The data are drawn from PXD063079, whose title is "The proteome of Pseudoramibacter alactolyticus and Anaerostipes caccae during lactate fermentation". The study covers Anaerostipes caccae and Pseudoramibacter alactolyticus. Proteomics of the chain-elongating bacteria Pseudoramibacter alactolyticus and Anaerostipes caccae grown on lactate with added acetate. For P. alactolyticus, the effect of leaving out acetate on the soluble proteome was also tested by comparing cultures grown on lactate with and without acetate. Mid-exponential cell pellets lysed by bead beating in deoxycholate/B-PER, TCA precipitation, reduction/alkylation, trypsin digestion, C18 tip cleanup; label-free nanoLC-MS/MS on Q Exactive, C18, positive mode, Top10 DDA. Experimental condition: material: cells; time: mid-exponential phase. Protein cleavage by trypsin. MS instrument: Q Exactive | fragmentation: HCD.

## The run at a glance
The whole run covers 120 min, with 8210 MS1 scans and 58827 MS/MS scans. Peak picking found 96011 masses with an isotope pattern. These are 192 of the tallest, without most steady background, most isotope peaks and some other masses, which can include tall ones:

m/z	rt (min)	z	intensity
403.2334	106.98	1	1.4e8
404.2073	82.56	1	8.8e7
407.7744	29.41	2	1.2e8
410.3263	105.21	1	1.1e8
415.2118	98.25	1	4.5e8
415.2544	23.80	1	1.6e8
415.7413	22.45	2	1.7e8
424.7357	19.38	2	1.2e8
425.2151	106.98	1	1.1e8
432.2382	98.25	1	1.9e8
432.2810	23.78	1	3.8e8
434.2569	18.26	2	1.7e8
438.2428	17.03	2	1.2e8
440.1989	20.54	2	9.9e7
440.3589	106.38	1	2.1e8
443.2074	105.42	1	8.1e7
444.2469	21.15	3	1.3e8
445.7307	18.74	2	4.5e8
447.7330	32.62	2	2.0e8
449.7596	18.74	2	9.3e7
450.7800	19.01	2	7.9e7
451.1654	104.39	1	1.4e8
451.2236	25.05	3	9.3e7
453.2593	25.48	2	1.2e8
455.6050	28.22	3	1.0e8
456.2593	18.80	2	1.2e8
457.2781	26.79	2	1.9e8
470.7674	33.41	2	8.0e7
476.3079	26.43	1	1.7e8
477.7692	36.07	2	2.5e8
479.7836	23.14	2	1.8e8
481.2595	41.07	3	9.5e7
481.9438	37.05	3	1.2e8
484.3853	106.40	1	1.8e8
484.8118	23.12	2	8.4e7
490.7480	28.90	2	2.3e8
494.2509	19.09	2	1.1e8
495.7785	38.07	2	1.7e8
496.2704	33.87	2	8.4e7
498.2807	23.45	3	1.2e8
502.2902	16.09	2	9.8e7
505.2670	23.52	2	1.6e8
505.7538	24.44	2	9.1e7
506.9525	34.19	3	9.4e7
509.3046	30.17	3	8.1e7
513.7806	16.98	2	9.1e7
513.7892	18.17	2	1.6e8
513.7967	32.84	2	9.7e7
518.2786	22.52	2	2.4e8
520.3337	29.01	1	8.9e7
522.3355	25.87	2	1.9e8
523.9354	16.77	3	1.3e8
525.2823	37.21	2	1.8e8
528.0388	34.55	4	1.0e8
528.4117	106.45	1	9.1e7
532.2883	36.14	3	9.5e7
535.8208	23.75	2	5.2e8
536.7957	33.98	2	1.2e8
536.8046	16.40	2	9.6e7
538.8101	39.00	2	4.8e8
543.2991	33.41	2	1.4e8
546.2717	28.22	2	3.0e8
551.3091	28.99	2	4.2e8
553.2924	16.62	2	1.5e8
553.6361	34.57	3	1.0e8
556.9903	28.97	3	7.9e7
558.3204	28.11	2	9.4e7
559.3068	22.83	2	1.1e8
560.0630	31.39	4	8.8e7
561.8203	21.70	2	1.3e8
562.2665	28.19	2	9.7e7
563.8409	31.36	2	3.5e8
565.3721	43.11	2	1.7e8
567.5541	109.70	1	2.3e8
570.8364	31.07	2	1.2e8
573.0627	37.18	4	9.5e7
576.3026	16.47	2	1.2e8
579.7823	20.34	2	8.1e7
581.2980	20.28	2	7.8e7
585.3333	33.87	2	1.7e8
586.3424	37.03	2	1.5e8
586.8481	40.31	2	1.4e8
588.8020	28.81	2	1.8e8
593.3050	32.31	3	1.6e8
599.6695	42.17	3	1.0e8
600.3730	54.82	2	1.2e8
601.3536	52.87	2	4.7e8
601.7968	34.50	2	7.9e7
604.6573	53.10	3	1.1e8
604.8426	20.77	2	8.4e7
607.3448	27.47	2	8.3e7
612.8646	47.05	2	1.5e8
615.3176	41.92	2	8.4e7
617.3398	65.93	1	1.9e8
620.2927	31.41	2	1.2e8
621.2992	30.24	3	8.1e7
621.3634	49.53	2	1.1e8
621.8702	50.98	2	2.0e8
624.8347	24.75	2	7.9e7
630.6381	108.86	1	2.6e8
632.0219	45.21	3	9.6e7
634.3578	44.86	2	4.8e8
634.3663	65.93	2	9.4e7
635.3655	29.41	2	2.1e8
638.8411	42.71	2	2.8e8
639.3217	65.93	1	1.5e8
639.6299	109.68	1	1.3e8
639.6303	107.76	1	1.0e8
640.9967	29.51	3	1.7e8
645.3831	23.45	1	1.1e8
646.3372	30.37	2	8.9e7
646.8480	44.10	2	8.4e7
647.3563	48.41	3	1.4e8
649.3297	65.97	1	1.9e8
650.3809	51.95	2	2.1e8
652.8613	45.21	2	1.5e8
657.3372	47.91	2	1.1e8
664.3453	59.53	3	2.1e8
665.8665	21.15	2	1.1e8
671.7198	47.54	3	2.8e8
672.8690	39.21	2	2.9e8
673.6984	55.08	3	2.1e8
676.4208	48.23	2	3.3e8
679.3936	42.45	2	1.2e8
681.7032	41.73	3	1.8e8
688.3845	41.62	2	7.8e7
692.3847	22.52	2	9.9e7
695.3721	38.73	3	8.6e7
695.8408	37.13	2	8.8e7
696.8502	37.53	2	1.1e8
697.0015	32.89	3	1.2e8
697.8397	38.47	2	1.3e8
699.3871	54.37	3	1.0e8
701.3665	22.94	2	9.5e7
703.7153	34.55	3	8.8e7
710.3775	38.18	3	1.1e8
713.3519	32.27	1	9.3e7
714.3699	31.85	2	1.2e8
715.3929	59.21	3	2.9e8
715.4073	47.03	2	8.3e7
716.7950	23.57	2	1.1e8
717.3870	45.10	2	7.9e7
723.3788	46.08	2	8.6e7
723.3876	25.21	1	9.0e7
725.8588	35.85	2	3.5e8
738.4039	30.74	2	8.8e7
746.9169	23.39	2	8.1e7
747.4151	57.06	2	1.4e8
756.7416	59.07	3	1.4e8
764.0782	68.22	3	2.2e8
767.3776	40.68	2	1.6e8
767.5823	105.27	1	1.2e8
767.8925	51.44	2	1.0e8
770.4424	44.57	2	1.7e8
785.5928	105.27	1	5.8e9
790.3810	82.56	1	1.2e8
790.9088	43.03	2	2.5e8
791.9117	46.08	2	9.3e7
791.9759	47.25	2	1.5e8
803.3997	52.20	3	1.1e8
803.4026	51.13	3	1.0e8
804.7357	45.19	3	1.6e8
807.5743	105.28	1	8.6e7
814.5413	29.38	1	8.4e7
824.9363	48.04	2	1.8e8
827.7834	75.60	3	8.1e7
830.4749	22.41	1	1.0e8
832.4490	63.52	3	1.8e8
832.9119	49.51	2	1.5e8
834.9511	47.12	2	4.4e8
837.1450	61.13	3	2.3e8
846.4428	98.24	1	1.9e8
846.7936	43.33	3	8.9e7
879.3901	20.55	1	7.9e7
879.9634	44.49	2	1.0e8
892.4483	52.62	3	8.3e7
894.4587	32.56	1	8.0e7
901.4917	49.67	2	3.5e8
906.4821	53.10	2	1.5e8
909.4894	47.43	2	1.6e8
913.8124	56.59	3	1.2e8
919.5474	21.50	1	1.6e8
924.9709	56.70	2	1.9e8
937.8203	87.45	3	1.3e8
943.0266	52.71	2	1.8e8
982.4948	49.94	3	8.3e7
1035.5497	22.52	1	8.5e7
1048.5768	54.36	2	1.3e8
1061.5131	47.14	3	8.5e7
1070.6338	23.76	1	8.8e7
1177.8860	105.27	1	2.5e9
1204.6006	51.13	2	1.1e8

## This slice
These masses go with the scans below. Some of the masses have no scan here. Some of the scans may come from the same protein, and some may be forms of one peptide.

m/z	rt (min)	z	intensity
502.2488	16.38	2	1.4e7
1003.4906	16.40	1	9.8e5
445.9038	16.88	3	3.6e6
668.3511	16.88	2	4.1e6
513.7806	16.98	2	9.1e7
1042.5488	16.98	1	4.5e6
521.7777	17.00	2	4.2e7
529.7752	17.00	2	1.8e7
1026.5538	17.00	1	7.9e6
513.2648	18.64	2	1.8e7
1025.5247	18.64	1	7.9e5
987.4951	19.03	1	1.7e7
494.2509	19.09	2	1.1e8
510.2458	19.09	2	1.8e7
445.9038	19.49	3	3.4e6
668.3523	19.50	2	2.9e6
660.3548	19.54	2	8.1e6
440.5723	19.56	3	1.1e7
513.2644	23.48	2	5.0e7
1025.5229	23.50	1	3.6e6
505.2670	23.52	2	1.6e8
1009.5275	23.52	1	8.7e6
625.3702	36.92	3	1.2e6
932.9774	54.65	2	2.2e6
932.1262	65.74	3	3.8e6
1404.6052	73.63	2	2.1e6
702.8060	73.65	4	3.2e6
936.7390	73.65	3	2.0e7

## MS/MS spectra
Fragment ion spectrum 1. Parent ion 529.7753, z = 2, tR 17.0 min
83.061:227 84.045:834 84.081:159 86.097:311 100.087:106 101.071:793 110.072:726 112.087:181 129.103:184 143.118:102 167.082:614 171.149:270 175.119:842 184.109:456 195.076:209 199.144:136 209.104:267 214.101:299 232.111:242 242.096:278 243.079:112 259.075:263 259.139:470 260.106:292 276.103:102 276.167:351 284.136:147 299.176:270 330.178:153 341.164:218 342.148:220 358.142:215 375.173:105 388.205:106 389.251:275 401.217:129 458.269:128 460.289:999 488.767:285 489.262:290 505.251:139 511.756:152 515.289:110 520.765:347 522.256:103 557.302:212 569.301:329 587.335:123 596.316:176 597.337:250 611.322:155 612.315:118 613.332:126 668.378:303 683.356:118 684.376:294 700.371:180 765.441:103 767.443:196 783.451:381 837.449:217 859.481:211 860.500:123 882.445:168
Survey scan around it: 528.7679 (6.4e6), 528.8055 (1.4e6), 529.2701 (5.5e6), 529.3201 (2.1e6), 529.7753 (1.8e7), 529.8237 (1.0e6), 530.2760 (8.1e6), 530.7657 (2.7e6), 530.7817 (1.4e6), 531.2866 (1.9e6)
Peak identities: none made
Best match: unidentified

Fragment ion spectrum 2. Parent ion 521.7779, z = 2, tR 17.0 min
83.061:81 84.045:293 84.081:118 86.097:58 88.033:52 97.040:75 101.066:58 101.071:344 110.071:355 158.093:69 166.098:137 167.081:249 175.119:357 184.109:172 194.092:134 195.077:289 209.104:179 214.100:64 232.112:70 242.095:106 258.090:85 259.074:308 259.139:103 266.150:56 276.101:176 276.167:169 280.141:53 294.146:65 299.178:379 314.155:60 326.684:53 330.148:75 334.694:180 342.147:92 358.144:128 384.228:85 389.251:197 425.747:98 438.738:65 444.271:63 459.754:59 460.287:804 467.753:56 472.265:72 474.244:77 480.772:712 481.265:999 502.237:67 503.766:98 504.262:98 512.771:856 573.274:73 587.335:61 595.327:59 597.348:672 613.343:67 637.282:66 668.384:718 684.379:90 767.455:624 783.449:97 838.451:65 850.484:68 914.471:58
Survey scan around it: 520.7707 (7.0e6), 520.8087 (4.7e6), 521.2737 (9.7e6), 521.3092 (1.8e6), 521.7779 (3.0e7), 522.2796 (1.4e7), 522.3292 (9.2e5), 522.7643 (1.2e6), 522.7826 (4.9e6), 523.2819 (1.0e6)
Peak identities:
512.771 prec-H2O++
460.287 y4
668.384 y6
597.348 y5
767.455 y7
299.178 y5++
175.119 y1
110.071 imm. H
101.071 a1
259.074 b2-NH3
84.045 imm. Q-NH3
389.251 y3
334.694 y6++
209.104 internal-AH
276.101 b2
276.167 y2
358.144 b3-NH3
259.139 y2-NH3
258.090 b2-H2O
384.228 y7++
158.093 y1-NH3
850.484 y8-CH4SO
637.282 b6-NH3
86.097 imm. L/I
280.141 internal-AHA
Best match: QM(ox)VAHALTR
P(correct): 0.99

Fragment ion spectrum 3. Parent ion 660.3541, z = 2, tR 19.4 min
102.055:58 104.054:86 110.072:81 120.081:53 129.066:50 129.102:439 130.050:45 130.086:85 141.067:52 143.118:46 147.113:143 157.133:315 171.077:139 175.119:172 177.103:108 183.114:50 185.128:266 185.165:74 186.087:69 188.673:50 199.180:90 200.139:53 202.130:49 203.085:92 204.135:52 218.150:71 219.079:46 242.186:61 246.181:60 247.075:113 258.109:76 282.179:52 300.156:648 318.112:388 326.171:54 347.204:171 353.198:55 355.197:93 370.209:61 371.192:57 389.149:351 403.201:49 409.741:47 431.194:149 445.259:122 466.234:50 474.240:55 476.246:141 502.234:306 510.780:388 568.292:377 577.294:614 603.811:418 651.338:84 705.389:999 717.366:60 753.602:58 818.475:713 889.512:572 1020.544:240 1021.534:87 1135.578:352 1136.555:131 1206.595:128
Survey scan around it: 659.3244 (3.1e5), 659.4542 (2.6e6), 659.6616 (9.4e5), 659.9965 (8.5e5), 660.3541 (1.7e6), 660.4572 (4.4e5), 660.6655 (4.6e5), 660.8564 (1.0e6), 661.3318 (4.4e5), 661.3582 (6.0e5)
Peak identities:
705.389 y6
818.475 y7
300.156 b3
577.294 y5
889.512 y8
603.811 y11++
510.780 y9++
318.112 internal-ADM
568.292 y10++
1135.578 y10
389.149 internal-ADMA
157.133 a2
502.234 b5
185.128 b2
1020.544 y9
175.119 y1
347.204 y3
431.194 b4
476.246 y4
445.259 y8++
247.075 internal-DM
203.085 internal-MA
104.054 imm. M
242.186 internal-IK
102.055 imm. E
474.240 a5
353.198 y6++
403.201 a4
409.741 y7++
219.079 internal-DM-CO
Best match: IADMAIKTETAR
P(correct): 0.99

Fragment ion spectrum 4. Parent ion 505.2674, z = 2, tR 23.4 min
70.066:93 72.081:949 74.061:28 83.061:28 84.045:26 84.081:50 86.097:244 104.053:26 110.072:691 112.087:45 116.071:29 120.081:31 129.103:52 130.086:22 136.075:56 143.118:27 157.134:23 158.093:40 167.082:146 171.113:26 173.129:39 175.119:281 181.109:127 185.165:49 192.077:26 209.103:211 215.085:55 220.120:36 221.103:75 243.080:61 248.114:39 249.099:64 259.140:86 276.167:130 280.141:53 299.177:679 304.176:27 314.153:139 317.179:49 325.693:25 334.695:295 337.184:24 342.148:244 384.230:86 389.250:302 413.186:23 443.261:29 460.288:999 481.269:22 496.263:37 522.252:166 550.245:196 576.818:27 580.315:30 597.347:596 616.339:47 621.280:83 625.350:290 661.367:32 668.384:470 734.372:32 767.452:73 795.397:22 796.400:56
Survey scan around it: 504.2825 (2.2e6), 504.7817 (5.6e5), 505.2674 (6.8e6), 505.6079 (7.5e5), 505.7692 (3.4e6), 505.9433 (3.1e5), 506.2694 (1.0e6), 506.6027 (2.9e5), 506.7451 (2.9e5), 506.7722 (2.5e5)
Compared with scan 2, this peptide measures about 33.02 Da lighter. Shared peaks include scan 2's y3, y4, y5, y5++, y6, y6++, y7 and y7++. Shifted by that mass: scan 2's b2 to 243.080.
Peak identities:
460.288 y4
72.081 imm. V
110.072 imm. H
299.177 y5++
597.347 y5
668.384 y6
389.250 y3
334.695 y6++
175.119 y1
342.148 b3
86.097 imm. L/I
209.103 internal-AH
550.245 b5
522.252 a5
314.153 a3
276.167 y2
181.109 internal-AH-CO
259.140 y2-NH3
384.230 y7++
621.280 b6
767.452 y7
243.080 b2
215.085 a2
280.141 internal-AHA
112.087 imm. R-NH3
158.093 y1-NH3
496.263 prec-H2O++
734.372 b7
580.315 y5-NH3
443.261 y4-NH3
74.061 imm. T
143.118 internal-VA-CO
104.053 imm. M
84.045 a1
171.113 internal-VA
325.693 y6-H2O++
413.186 b4
Best match: (pyro)-QMVAHALTR
P(correct): 0.99

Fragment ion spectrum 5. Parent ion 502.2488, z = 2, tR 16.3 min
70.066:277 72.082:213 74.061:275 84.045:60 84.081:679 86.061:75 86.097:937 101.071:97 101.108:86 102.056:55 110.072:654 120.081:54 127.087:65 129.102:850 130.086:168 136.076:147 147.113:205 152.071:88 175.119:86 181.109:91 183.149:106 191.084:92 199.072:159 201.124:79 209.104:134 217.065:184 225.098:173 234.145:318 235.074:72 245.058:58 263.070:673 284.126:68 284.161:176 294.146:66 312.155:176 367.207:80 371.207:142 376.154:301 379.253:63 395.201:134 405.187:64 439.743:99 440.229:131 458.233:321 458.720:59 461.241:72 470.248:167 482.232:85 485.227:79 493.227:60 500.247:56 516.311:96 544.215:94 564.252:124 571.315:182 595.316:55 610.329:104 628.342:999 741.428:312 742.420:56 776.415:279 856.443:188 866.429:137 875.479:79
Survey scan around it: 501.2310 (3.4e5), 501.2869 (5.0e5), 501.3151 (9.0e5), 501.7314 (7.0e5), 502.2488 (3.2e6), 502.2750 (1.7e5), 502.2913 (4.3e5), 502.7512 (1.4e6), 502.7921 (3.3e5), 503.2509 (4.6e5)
Peak identities:
628.342 y6
86.097 imm. L/I
129.102 y1-H2O
84.081 imm. K-NH3
263.070 b2
110.072 imm. H
458.233 y4
234.145 y2
741.428 y7
376.154 b3
147.113 y1
856.443 y8
571.315 y5
312.155 b3-CH4SO
225.098 internal-SH
130.086 y1-NH3
470.248 prec-CH4SO++
199.072 b2-CH4SO
371.207 y3
395.201 internal-GLSH
440.229 y4-H2O
610.329 y6-H2O
101.108 imm. K
201.124 internal-LS
235.074 a2
245.058 b2-H2O
Best match: M(ox)DLGLSHSK
P(correct): 0.99

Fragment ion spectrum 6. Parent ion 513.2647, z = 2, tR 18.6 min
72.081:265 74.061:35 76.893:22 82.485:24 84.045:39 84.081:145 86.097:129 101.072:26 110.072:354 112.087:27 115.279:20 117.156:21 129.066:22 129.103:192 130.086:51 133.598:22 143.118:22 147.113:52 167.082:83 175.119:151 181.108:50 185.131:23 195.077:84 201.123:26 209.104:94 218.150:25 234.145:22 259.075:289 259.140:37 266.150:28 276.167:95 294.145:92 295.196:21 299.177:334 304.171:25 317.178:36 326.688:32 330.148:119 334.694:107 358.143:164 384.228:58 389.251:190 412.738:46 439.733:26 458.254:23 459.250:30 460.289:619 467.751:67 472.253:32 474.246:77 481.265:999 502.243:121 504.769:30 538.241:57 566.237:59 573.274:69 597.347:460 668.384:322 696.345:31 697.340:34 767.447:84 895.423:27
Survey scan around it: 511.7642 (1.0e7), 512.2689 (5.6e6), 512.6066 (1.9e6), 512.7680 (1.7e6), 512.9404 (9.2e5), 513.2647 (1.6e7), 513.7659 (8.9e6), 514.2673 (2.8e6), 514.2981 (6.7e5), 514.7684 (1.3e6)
Against scan 4, this peptide measures about 15.99 Da heavier. The peaks in common include that scan's y3, y4, y5, y5++, y6, y6++, y7 and y7++. Moved by the same mass: scan 4's b2 to 259.075, b3 to 358.143, b5 to 566.237.
Peak identities:
481.265 prec-CH4SO++
460.289 y4
597.347 y5
110.072 imm. H
299.177 y5++
668.384 y6
259.075 b2
72.081 imm. V
389.251 y3
358.143 b3
175.119 y1
86.097 imm. L/I
502.243 b5-CH4SO
330.148 a3
334.694 y6++
276.167 y2
209.104 internal-AH
294.145 b3-CH4SO
195.077 b2-CH4SO
767.447 y7
573.274 b6-CH4SO
566.237 b5
384.228 y7++
538.241 a5
181.108 internal-AH-CO
84.045 a1
259.140 y2-NH3
74.061 imm. T
112.087 imm. R-NH3
101.072 imm. Q
Best match: (pyro)-QM(ox)VAHALTR
P(correct): 0.99

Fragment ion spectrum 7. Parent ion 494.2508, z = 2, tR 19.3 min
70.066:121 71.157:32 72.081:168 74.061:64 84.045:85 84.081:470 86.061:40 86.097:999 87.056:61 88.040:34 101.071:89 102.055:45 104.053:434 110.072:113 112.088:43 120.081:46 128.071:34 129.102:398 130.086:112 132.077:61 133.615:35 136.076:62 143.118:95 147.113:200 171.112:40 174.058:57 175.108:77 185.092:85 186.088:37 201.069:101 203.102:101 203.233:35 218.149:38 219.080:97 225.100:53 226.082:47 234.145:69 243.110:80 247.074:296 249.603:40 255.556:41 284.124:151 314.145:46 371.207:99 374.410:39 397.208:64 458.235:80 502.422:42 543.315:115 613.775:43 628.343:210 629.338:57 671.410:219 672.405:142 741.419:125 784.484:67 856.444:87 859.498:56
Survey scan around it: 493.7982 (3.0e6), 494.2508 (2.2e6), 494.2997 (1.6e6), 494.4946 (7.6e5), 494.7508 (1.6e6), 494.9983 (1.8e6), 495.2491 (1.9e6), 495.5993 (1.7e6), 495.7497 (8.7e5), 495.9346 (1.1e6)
Relative to scan 5, this peptide measures about 16.00 Da lighter. Shared peaks include that scan's y1, y2, y3, y4, y6, y7 and y8. Moved by the same mass: that scan's b2 to 247.074.
Peak identities:
86.097 imm. L/I
84.081 imm. K-NH3
104.053 imm. M
129.102 y1-H2O
247.074 b2
628.343 y6
147.113 y1
741.419 y7
110.072 imm. H
130.086 y1-NH3
371.207 y3
219.080 a2
143.118 internal-LG-CO
856.444 y8
458.235 y4
234.145 y2
225.100 internal-SH
171.112 internal-LG
88.040 imm. D
Best match: MDLGLSHSK
P(correct): 0.99

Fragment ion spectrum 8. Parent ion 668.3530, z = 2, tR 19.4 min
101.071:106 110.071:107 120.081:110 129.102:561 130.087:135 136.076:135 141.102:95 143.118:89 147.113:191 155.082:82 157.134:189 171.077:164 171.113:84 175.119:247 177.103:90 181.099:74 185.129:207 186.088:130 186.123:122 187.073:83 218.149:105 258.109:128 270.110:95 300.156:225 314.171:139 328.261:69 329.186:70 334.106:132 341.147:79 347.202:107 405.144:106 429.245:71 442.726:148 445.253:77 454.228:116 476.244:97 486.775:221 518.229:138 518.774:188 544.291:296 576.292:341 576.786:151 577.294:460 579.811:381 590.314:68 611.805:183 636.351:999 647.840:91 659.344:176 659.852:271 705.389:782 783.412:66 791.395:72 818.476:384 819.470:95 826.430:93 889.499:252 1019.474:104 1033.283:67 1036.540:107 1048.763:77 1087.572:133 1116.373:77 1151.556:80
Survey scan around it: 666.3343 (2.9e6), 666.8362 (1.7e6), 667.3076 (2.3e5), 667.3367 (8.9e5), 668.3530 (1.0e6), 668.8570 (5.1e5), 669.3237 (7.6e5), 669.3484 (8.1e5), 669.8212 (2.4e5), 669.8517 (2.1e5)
Relative to scan 3, the neutral mass is about 16.00 Da heavier. The peaks in common include that scan's y1, y3, y4, y5, y6, y7, y8 and y8++. Shifted by that mass, divided by the ion's charge: scan 3's b5 to 518.229, y9 to 1036.540, y9++ to 518.774, y10 to 1151.556, y10++ to 576.292.
Peak identities:
636.351 prec-CH4SO++
705.389 y6
577.294 y5
818.476 y7
579.811 y11-CH4SO++
576.292 y10++
544.291 y10-CH4SO++
659.852 prec-H2O++ isotope
889.499 y8
175.119 y1
300.156 b3
486.775 y9-CH4SO++
185.129 b2
157.134 a2
518.774 y9++
611.805 y11++
659.344 prec-H2O++
518.229 b5
1087.572 y10-CH4SO
334.106 internal-ADM(ox)
454.228 b5-CH4SO
1036.540 y9
347.202 y3
405.144 internal-ADM(ox)A
476.244 y4
1151.556 y10
445.253 y8++
Best match: IADM(ox)AIKTETAR
P(correct): 0.99

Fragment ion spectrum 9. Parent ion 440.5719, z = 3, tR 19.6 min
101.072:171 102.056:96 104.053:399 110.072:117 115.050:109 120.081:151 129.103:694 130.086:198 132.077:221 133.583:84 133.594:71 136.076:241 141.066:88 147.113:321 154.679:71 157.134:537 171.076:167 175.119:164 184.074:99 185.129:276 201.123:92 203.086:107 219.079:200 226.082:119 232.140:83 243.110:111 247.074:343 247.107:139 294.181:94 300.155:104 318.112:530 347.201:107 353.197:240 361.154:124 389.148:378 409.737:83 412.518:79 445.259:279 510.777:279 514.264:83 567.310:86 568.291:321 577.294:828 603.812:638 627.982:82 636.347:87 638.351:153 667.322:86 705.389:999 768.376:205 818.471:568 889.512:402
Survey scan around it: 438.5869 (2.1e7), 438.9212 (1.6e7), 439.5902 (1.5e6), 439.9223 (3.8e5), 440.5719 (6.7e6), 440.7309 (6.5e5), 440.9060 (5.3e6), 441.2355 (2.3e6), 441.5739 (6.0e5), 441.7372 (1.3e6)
The same neutral mass as scan 3, at another charge and at about the same time. Shared peaks include scan 3's y6++, y7, y7++, y8, y8++, y9++, y10++ and y11++.
Peak identities:
705.389 y6
577.294 y5
603.812 y11++
818.471 y7
157.134 a2
318.112 internal-ADM
889.512 y8
104.053 imm. M
389.148 internal-ADMA
247.074 internal-DM
568.291 y10++
445.259 y8++
510.777 y9++
185.129 b2
353.197 y6++
219.079 internal-DM-CO
175.119 y1
347.201 y3
203.086 internal-MA
300.155 b3
102.056 imm. E
409.737 y7++
Best match: IADMAIKTETAR
P(correct): 0.99

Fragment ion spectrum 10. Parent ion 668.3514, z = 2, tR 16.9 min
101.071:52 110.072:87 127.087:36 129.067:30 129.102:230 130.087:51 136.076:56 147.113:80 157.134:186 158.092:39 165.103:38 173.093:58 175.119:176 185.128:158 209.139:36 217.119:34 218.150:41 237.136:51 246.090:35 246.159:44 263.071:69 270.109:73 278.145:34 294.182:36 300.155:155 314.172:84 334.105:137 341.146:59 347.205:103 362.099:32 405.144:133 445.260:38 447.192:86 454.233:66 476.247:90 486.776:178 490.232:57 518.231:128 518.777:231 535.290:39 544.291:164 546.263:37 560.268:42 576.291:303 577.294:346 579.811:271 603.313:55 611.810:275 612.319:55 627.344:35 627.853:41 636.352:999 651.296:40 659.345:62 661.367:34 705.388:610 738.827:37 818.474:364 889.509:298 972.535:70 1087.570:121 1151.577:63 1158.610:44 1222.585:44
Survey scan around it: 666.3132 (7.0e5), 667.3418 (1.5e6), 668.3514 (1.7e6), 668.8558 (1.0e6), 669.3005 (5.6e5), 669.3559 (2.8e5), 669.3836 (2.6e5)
The same precursor as scan 8, but 3 min earlier. Recurring here: scan 8's y6, y7, y8, y8++, y9++, y10, y10++ and y11++.
Peak identities:
636.352 prec-CH4SO++
705.388 y6
818.474 y7
577.294 y5
576.291 y10++
889.509 y8
611.810 y11++
579.811 y11-CH4SO++
518.777 y9++
157.134 a2
486.776 y9-CH4SO++
175.119 y1
544.291 y10-CH4SO++
185.128 b2
300.155 b3
334.105 internal-ADM(ox)
405.144 internal-ADM(ox)A
518.231 b5
1087.570 y10-CH4SO
347.205 y3
476.247 y4
447.192 b4
263.071 internal-DM(ox)
454.233 b5-CH4SO
1151.577 y10
659.345 prec-H2O++
173.093 internal-TA
490.232 a5
1158.610 y11-CH4SO
246.159 y2
560.268 y5-NH3
158.092 y1-NH3
445.260 y8++
Best match: IADM(ox)AIKTETAR
P(correct): 0.99

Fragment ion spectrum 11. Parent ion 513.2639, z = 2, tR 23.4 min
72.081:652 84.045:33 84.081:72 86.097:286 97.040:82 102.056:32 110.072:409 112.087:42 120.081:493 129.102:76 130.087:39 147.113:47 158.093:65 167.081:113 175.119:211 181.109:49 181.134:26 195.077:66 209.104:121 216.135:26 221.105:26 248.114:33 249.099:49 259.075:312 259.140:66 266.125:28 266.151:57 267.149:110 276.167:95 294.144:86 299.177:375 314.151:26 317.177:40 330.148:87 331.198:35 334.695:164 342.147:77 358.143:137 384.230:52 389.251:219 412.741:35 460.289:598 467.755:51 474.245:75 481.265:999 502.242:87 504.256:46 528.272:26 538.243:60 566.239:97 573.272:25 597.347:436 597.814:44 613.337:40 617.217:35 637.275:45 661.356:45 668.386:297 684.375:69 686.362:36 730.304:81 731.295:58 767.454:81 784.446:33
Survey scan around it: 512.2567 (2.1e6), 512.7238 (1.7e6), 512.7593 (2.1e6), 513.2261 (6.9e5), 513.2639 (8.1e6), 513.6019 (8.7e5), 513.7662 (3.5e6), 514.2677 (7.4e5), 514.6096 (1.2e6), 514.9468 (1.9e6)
Same precursor as scan 6, but 5 min later. The peaks in common include that scan's y3, y4, y5, y5++, y6, y6++, y7 and y7++.
Peak identities:
481.265 prec-CH4SO++
72.081 imm. V
460.289 y4
597.347 y5
110.072 imm. H
299.177 y5++
259.075 b2
668.386 y6
86.097 imm. L/I
389.251 y3
175.119 y1
334.695 y6++
358.143 b3
209.104 internal-AH
566.239 b5
276.167 y2
502.242 b5-CH4SO
330.148 a3
294.144 b3-CH4SO
767.454 y7
195.077 b2-CH4SO
259.140 y2-NH3
158.093 y1-NH3
538.243 a5
384.230 y7++
181.109 internal-AH-CO
504.256 prec-H2O++
637.275 b6
112.087 imm. R-NH3
686.362 b7-CH4SO
84.045 a1
Best match: (pyro)-QM(ox)VAHALTR
P(correct): 0.99

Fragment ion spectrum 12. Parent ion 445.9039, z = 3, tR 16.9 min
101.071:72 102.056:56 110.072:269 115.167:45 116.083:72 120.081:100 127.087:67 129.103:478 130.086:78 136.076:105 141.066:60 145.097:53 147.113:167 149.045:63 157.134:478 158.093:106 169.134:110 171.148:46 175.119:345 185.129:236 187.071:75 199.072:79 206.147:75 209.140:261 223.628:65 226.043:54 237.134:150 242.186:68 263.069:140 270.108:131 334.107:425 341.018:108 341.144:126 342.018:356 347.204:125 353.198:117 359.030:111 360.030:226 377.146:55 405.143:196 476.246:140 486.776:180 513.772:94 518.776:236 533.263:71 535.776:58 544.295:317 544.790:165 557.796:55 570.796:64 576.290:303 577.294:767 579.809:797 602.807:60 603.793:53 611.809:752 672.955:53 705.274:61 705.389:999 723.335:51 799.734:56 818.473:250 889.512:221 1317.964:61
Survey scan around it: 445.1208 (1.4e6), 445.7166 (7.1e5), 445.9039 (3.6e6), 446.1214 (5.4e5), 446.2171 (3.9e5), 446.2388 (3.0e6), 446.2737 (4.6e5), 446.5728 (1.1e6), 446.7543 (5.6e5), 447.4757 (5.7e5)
Same neutral mass as scan 8, at another charge, but 3 min earlier. The peaks in common include scan 8's y4, y5, y6, y7, y8, y9++, y10++ and y11++.
Peak identities:
705.389 y6
579.809 y11-CH4SO++
577.294 y5
611.809 y11++
157.134 a2
334.107 internal-ADM(ox)
175.119 y1
544.295 y10-CH4SO++
576.290 y10++
818.473 y7
185.129 b2
518.776 y9++
889.512 y8
405.143 internal-ADM(ox)A
486.776 y9-CH4SO++
476.246 y4
263.069 internal-DM(ox)
347.204 y3
353.198 y6++
158.093 y1-NH3
187.071 internal-AD
242.186 internal-IK
602.807 y11-H2O++
102.056 imm. E
Best match: IADM(ox)AIKTETAR
P(correct): 0.99

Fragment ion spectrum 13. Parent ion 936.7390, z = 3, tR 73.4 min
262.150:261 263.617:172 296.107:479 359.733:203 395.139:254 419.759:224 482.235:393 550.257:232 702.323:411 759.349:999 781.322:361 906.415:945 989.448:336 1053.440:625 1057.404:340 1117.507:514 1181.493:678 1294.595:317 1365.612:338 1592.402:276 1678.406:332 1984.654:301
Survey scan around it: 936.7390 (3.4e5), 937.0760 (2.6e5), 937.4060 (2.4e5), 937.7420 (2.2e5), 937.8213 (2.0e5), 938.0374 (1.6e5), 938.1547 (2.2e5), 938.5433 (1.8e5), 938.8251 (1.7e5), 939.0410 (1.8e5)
Peak identities:
759.349 y7
906.415 y8
1181.493 y10
1053.440 y9
1117.507 y10-CH4SO
296.107 a2
702.323 y6
482.235 y4
781.322 b7
1057.404 b9
1365.612 y12
989.448 y9-CH4SO
1294.595 y11
262.150 y2
395.139 b3
Best match: C(cam)YASDIAM(ox)EVASEAIQM(ox)FGGYGYSR
P(correct): 0.99

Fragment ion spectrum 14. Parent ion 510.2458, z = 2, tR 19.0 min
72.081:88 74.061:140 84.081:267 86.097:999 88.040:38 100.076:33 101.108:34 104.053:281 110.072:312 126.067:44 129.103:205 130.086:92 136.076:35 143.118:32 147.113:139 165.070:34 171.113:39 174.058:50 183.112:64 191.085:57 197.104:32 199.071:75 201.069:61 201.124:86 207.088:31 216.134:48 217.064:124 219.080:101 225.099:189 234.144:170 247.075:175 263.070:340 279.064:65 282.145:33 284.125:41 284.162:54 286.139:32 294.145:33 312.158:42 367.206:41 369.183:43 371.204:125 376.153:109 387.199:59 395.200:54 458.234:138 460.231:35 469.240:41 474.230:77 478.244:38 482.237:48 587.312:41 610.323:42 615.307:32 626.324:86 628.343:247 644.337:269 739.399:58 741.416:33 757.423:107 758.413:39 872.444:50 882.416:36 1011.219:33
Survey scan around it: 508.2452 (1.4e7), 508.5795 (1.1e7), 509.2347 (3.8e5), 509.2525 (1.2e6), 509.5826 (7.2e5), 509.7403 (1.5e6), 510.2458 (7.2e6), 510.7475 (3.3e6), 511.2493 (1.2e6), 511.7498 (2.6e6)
Relative to scan 5, the neutral mass is about 15.99 Da heavier. Recurring here: that scan's b2, b3, y1 and y2. Shifted by that mass: scan 5's y3 to 387.199, y4 to 474.230, y5 to 587.312, y6 to 644.337, y7 to 757.423.
Peak identities:
86.097 imm. L/I
263.070 b2
110.072 imm. H
104.053 imm. M
644.337 y6
84.081 imm. K-NH3
129.103 y1-H2O
234.144 y2
147.113 y1
376.153 b3
757.423 y7
130.086 y1-NH3
626.324 y6-H2O
201.124 internal-LS
474.230 y4
199.071 b2-CH4SO
183.112 internal-LS-H2O
387.199 y3
872.444 y8
216.134 y2-H2O
369.183 y3-H2O
587.312 y5
171.113 internal-LG
478.244 prec-CH4SO++
88.040 imm. D
101.108 imm. K
286.139 internal-DLG
143.118 internal-LG-CO
Best match: M(ox)DLGLSH(ox)SK
P(correct): 0.75
Other candidates: another sequence or form - 0.25

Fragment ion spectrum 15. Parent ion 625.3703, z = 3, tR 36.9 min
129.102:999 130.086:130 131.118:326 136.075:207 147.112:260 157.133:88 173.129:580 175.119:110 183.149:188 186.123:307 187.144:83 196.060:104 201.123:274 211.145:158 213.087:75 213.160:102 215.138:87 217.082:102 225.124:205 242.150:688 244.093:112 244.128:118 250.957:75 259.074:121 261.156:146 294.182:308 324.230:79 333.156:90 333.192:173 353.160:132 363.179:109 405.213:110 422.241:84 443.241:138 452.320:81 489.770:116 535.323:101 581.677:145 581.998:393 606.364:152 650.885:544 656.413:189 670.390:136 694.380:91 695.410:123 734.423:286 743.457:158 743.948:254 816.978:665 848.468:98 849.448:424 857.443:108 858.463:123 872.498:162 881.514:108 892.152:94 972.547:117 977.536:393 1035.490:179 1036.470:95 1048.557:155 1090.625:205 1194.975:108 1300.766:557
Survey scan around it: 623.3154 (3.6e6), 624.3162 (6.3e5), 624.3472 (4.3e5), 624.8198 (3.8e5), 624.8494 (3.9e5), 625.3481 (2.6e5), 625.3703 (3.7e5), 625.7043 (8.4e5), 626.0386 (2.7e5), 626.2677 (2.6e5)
Peak identities:
129.102 y1-H2O
242.150 b2
816.978 y14++
1300.766 y11
650.885 y11++
849.448 y7
977.536 y8
294.182 y2
186.123 internal-GK
734.423 y6
147.112 y1
225.124 b2-NH3
1090.625 y9
183.149 internal-PI-CO
333.192 internal-FGK
872.498 y15-NH3++
211.145 internal-PI
606.364 y5
670.390 b12++
130.086 y1-NH3
695.410 internal-PIIKN(deam)Q
244.128 internal-KN(deam)
244.093 internal-N(deam)Q
405.213 y3-NH3
535.323 y4
333.156 internal-QFG
422.241 y3
324.230 internal-PII
Best match: IQFGKPIIKN(deam)QALQFK
P(correct): 0.95

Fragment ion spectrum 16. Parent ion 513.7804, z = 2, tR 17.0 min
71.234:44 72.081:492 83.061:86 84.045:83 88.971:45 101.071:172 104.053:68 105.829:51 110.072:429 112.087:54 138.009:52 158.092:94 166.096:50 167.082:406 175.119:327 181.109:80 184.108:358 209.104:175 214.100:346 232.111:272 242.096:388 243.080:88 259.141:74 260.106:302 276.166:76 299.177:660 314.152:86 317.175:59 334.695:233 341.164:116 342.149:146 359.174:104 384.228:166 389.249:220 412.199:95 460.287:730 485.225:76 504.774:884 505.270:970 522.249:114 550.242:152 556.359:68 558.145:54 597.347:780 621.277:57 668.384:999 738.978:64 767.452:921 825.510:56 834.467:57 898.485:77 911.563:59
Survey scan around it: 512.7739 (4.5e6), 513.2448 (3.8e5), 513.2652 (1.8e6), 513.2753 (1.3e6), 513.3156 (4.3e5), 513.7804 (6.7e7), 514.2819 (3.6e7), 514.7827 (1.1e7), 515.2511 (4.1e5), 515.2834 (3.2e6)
Compared with scan 2, this peptide measures about 16.00 Da lighter. Shared peaks include scan 2's y3, y4, y5, y5++, y6, y6++, y7 and y7++. Moved by the same mass: that scan's b2 to 260.106.
Peak identities:
668.384 y6
505.270 prec-NH3++
767.452 y7
504.774 prec-H2O++
597.347 y5
460.287 y4
299.177 y5++
72.081 imm. V
110.072 imm. H
242.096 b2-H2O
175.119 y1
260.106 b2
232.111 a2
334.695 y6++
389.249 y3
209.104 internal-AH
101.071 a1
384.228 y7++
550.242 b5-NH3
342.149 b3-NH3
341.164 b3-H2O
359.174 b3
412.199 b4-H2O
158.092 y1-NH3
243.080 b2-NH3
84.045 imm. Q-NH3
181.109 internal-AH-CO
898.485 y8
276.166 y2
259.141 y2-NH3
104.053 imm. M
621.277 b6-NH3
112.087 imm. R-NH3
Best match: QMVAHALTR
P(correct): 0.99

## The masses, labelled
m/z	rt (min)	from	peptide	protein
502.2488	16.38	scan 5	M(ox)DLGLSHSK	Acyl-CoA dehydrogenase, C-terminal domain protein (B0MCQ4)
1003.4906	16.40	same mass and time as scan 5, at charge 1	M(ox)DLGLSHSK	Acyl-CoA dehydrogenase, C-terminal domain protein (B0MCQ4)
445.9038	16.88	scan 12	IADM(ox)AIKTETAR	Acyl-CoA dehydrogenase, C-terminal domain protein (B0MCQ4)
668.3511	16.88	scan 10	IADM(ox)AIKTETAR	Acyl-CoA dehydrogenase, C-terminal domain protein (B0MCQ4)
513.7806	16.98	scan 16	QMVAHALTR	Acyl-CoA dehydrogenase, C-terminal domain protein (B0MCQ4)
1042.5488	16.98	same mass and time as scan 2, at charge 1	QM(ox)VAHALTR	Acyl-CoA dehydrogenase, C-terminal domain protein (B0MCQ4)
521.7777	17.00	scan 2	QM(ox)VAHALTR	Acyl-CoA dehydrogenase, C-terminal domain protein (B0MCQ4)
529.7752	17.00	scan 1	unlabelled	-
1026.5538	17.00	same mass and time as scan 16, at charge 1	QMVAHALTR	Acyl-CoA dehydrogenase, C-terminal domain protein (B0MCQ4)
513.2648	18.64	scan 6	(pyro)-QM(ox)VAHALTR	Acyl-CoA dehydrogenase, C-terminal domain protein (B0MCQ4)
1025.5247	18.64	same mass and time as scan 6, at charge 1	(pyro)-QM(ox)VAHALTR	Acyl-CoA dehydrogenase, C-terminal domain protein (B0MCQ4)
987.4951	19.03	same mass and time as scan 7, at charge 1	MDLGLSHSK	Acyl-CoA dehydrogenase, C-terminal domain protein (B0MCQ4)
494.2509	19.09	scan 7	MDLGLSHSK	Acyl-CoA dehydrogenase, C-terminal domain protein (B0MCQ4)
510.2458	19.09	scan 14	M(ox)DLGLSH(ox)SK (uncertain)	Acyl-CoA dehydrogenase, C-terminal domain protein (B0MCQ4), if the peptide is right
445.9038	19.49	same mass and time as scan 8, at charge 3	IADM(ox)AIKTETAR	Acyl-CoA dehydrogenase, C-terminal domain protein (B0MCQ4)
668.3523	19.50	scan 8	IADM(ox)AIKTETAR	Acyl-CoA dehydrogenase, C-terminal domain protein (B0MCQ4)
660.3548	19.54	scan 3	IADMAIKTETAR	Acyl-CoA dehydrogenase, C-terminal domain protein (B0MCQ4)
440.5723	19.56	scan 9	IADMAIKTETAR	Acyl-CoA dehydrogenase, C-terminal domain protein (B0MCQ4)
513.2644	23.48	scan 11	(pyro)-QM(ox)VAHALTR	Acyl-CoA dehydrogenase, C-terminal domain protein (B0MCQ4)
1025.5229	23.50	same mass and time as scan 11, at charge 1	(pyro)-QM(ox)VAHALTR	Acyl-CoA dehydrogenase, C-terminal domain protein (B0MCQ4)
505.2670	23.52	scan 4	(pyro)-QMVAHALTR	Acyl-CoA dehydrogenase, C-terminal domain protein (B0MCQ4)
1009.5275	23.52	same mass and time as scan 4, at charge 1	(pyro)-QMVAHALTR	Acyl-CoA dehydrogenase, C-terminal domain protein (B0MCQ4)
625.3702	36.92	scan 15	IQFGKPIIKN(deam)QALQFK	Acyl-CoA dehydrogenase, C-terminal domain protein (B0MCQ4)
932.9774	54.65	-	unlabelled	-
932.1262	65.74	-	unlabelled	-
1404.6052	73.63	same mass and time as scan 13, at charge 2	C(cam)YASDIAM(ox)EVASEAIQM(ox)FGGYGYSR	Acyl-CoA dehydrogenase, C-terminal domain protein (B0MCQ4)
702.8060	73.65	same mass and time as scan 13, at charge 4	C(cam)YASDIAM(ox)EVASEAIQM(ox)FGGYGYSR	Acyl-CoA dehydrogenase, C-terminal domain protein (B0MCQ4)
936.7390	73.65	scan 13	C(cam)YASDIAM(ox)EVASEAIQM(ox)FGGYGYSR	Acyl-CoA dehydrogenase, C-terminal domain protein (B0MCQ4)

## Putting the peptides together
- Scans 2, 3, 4, 5, 6, 7, 8, 9, 10, 11, 12, 13, 15 and 16: 5 peptides of Acyl-CoA dehydrogenase, C-terminal domain protein (ANACAC_01346, B0MCQ4, Anaerostipes caccae). These scans cover residues 267-312 and 319-343 of its 378 residues. Scan 14 may belong here too.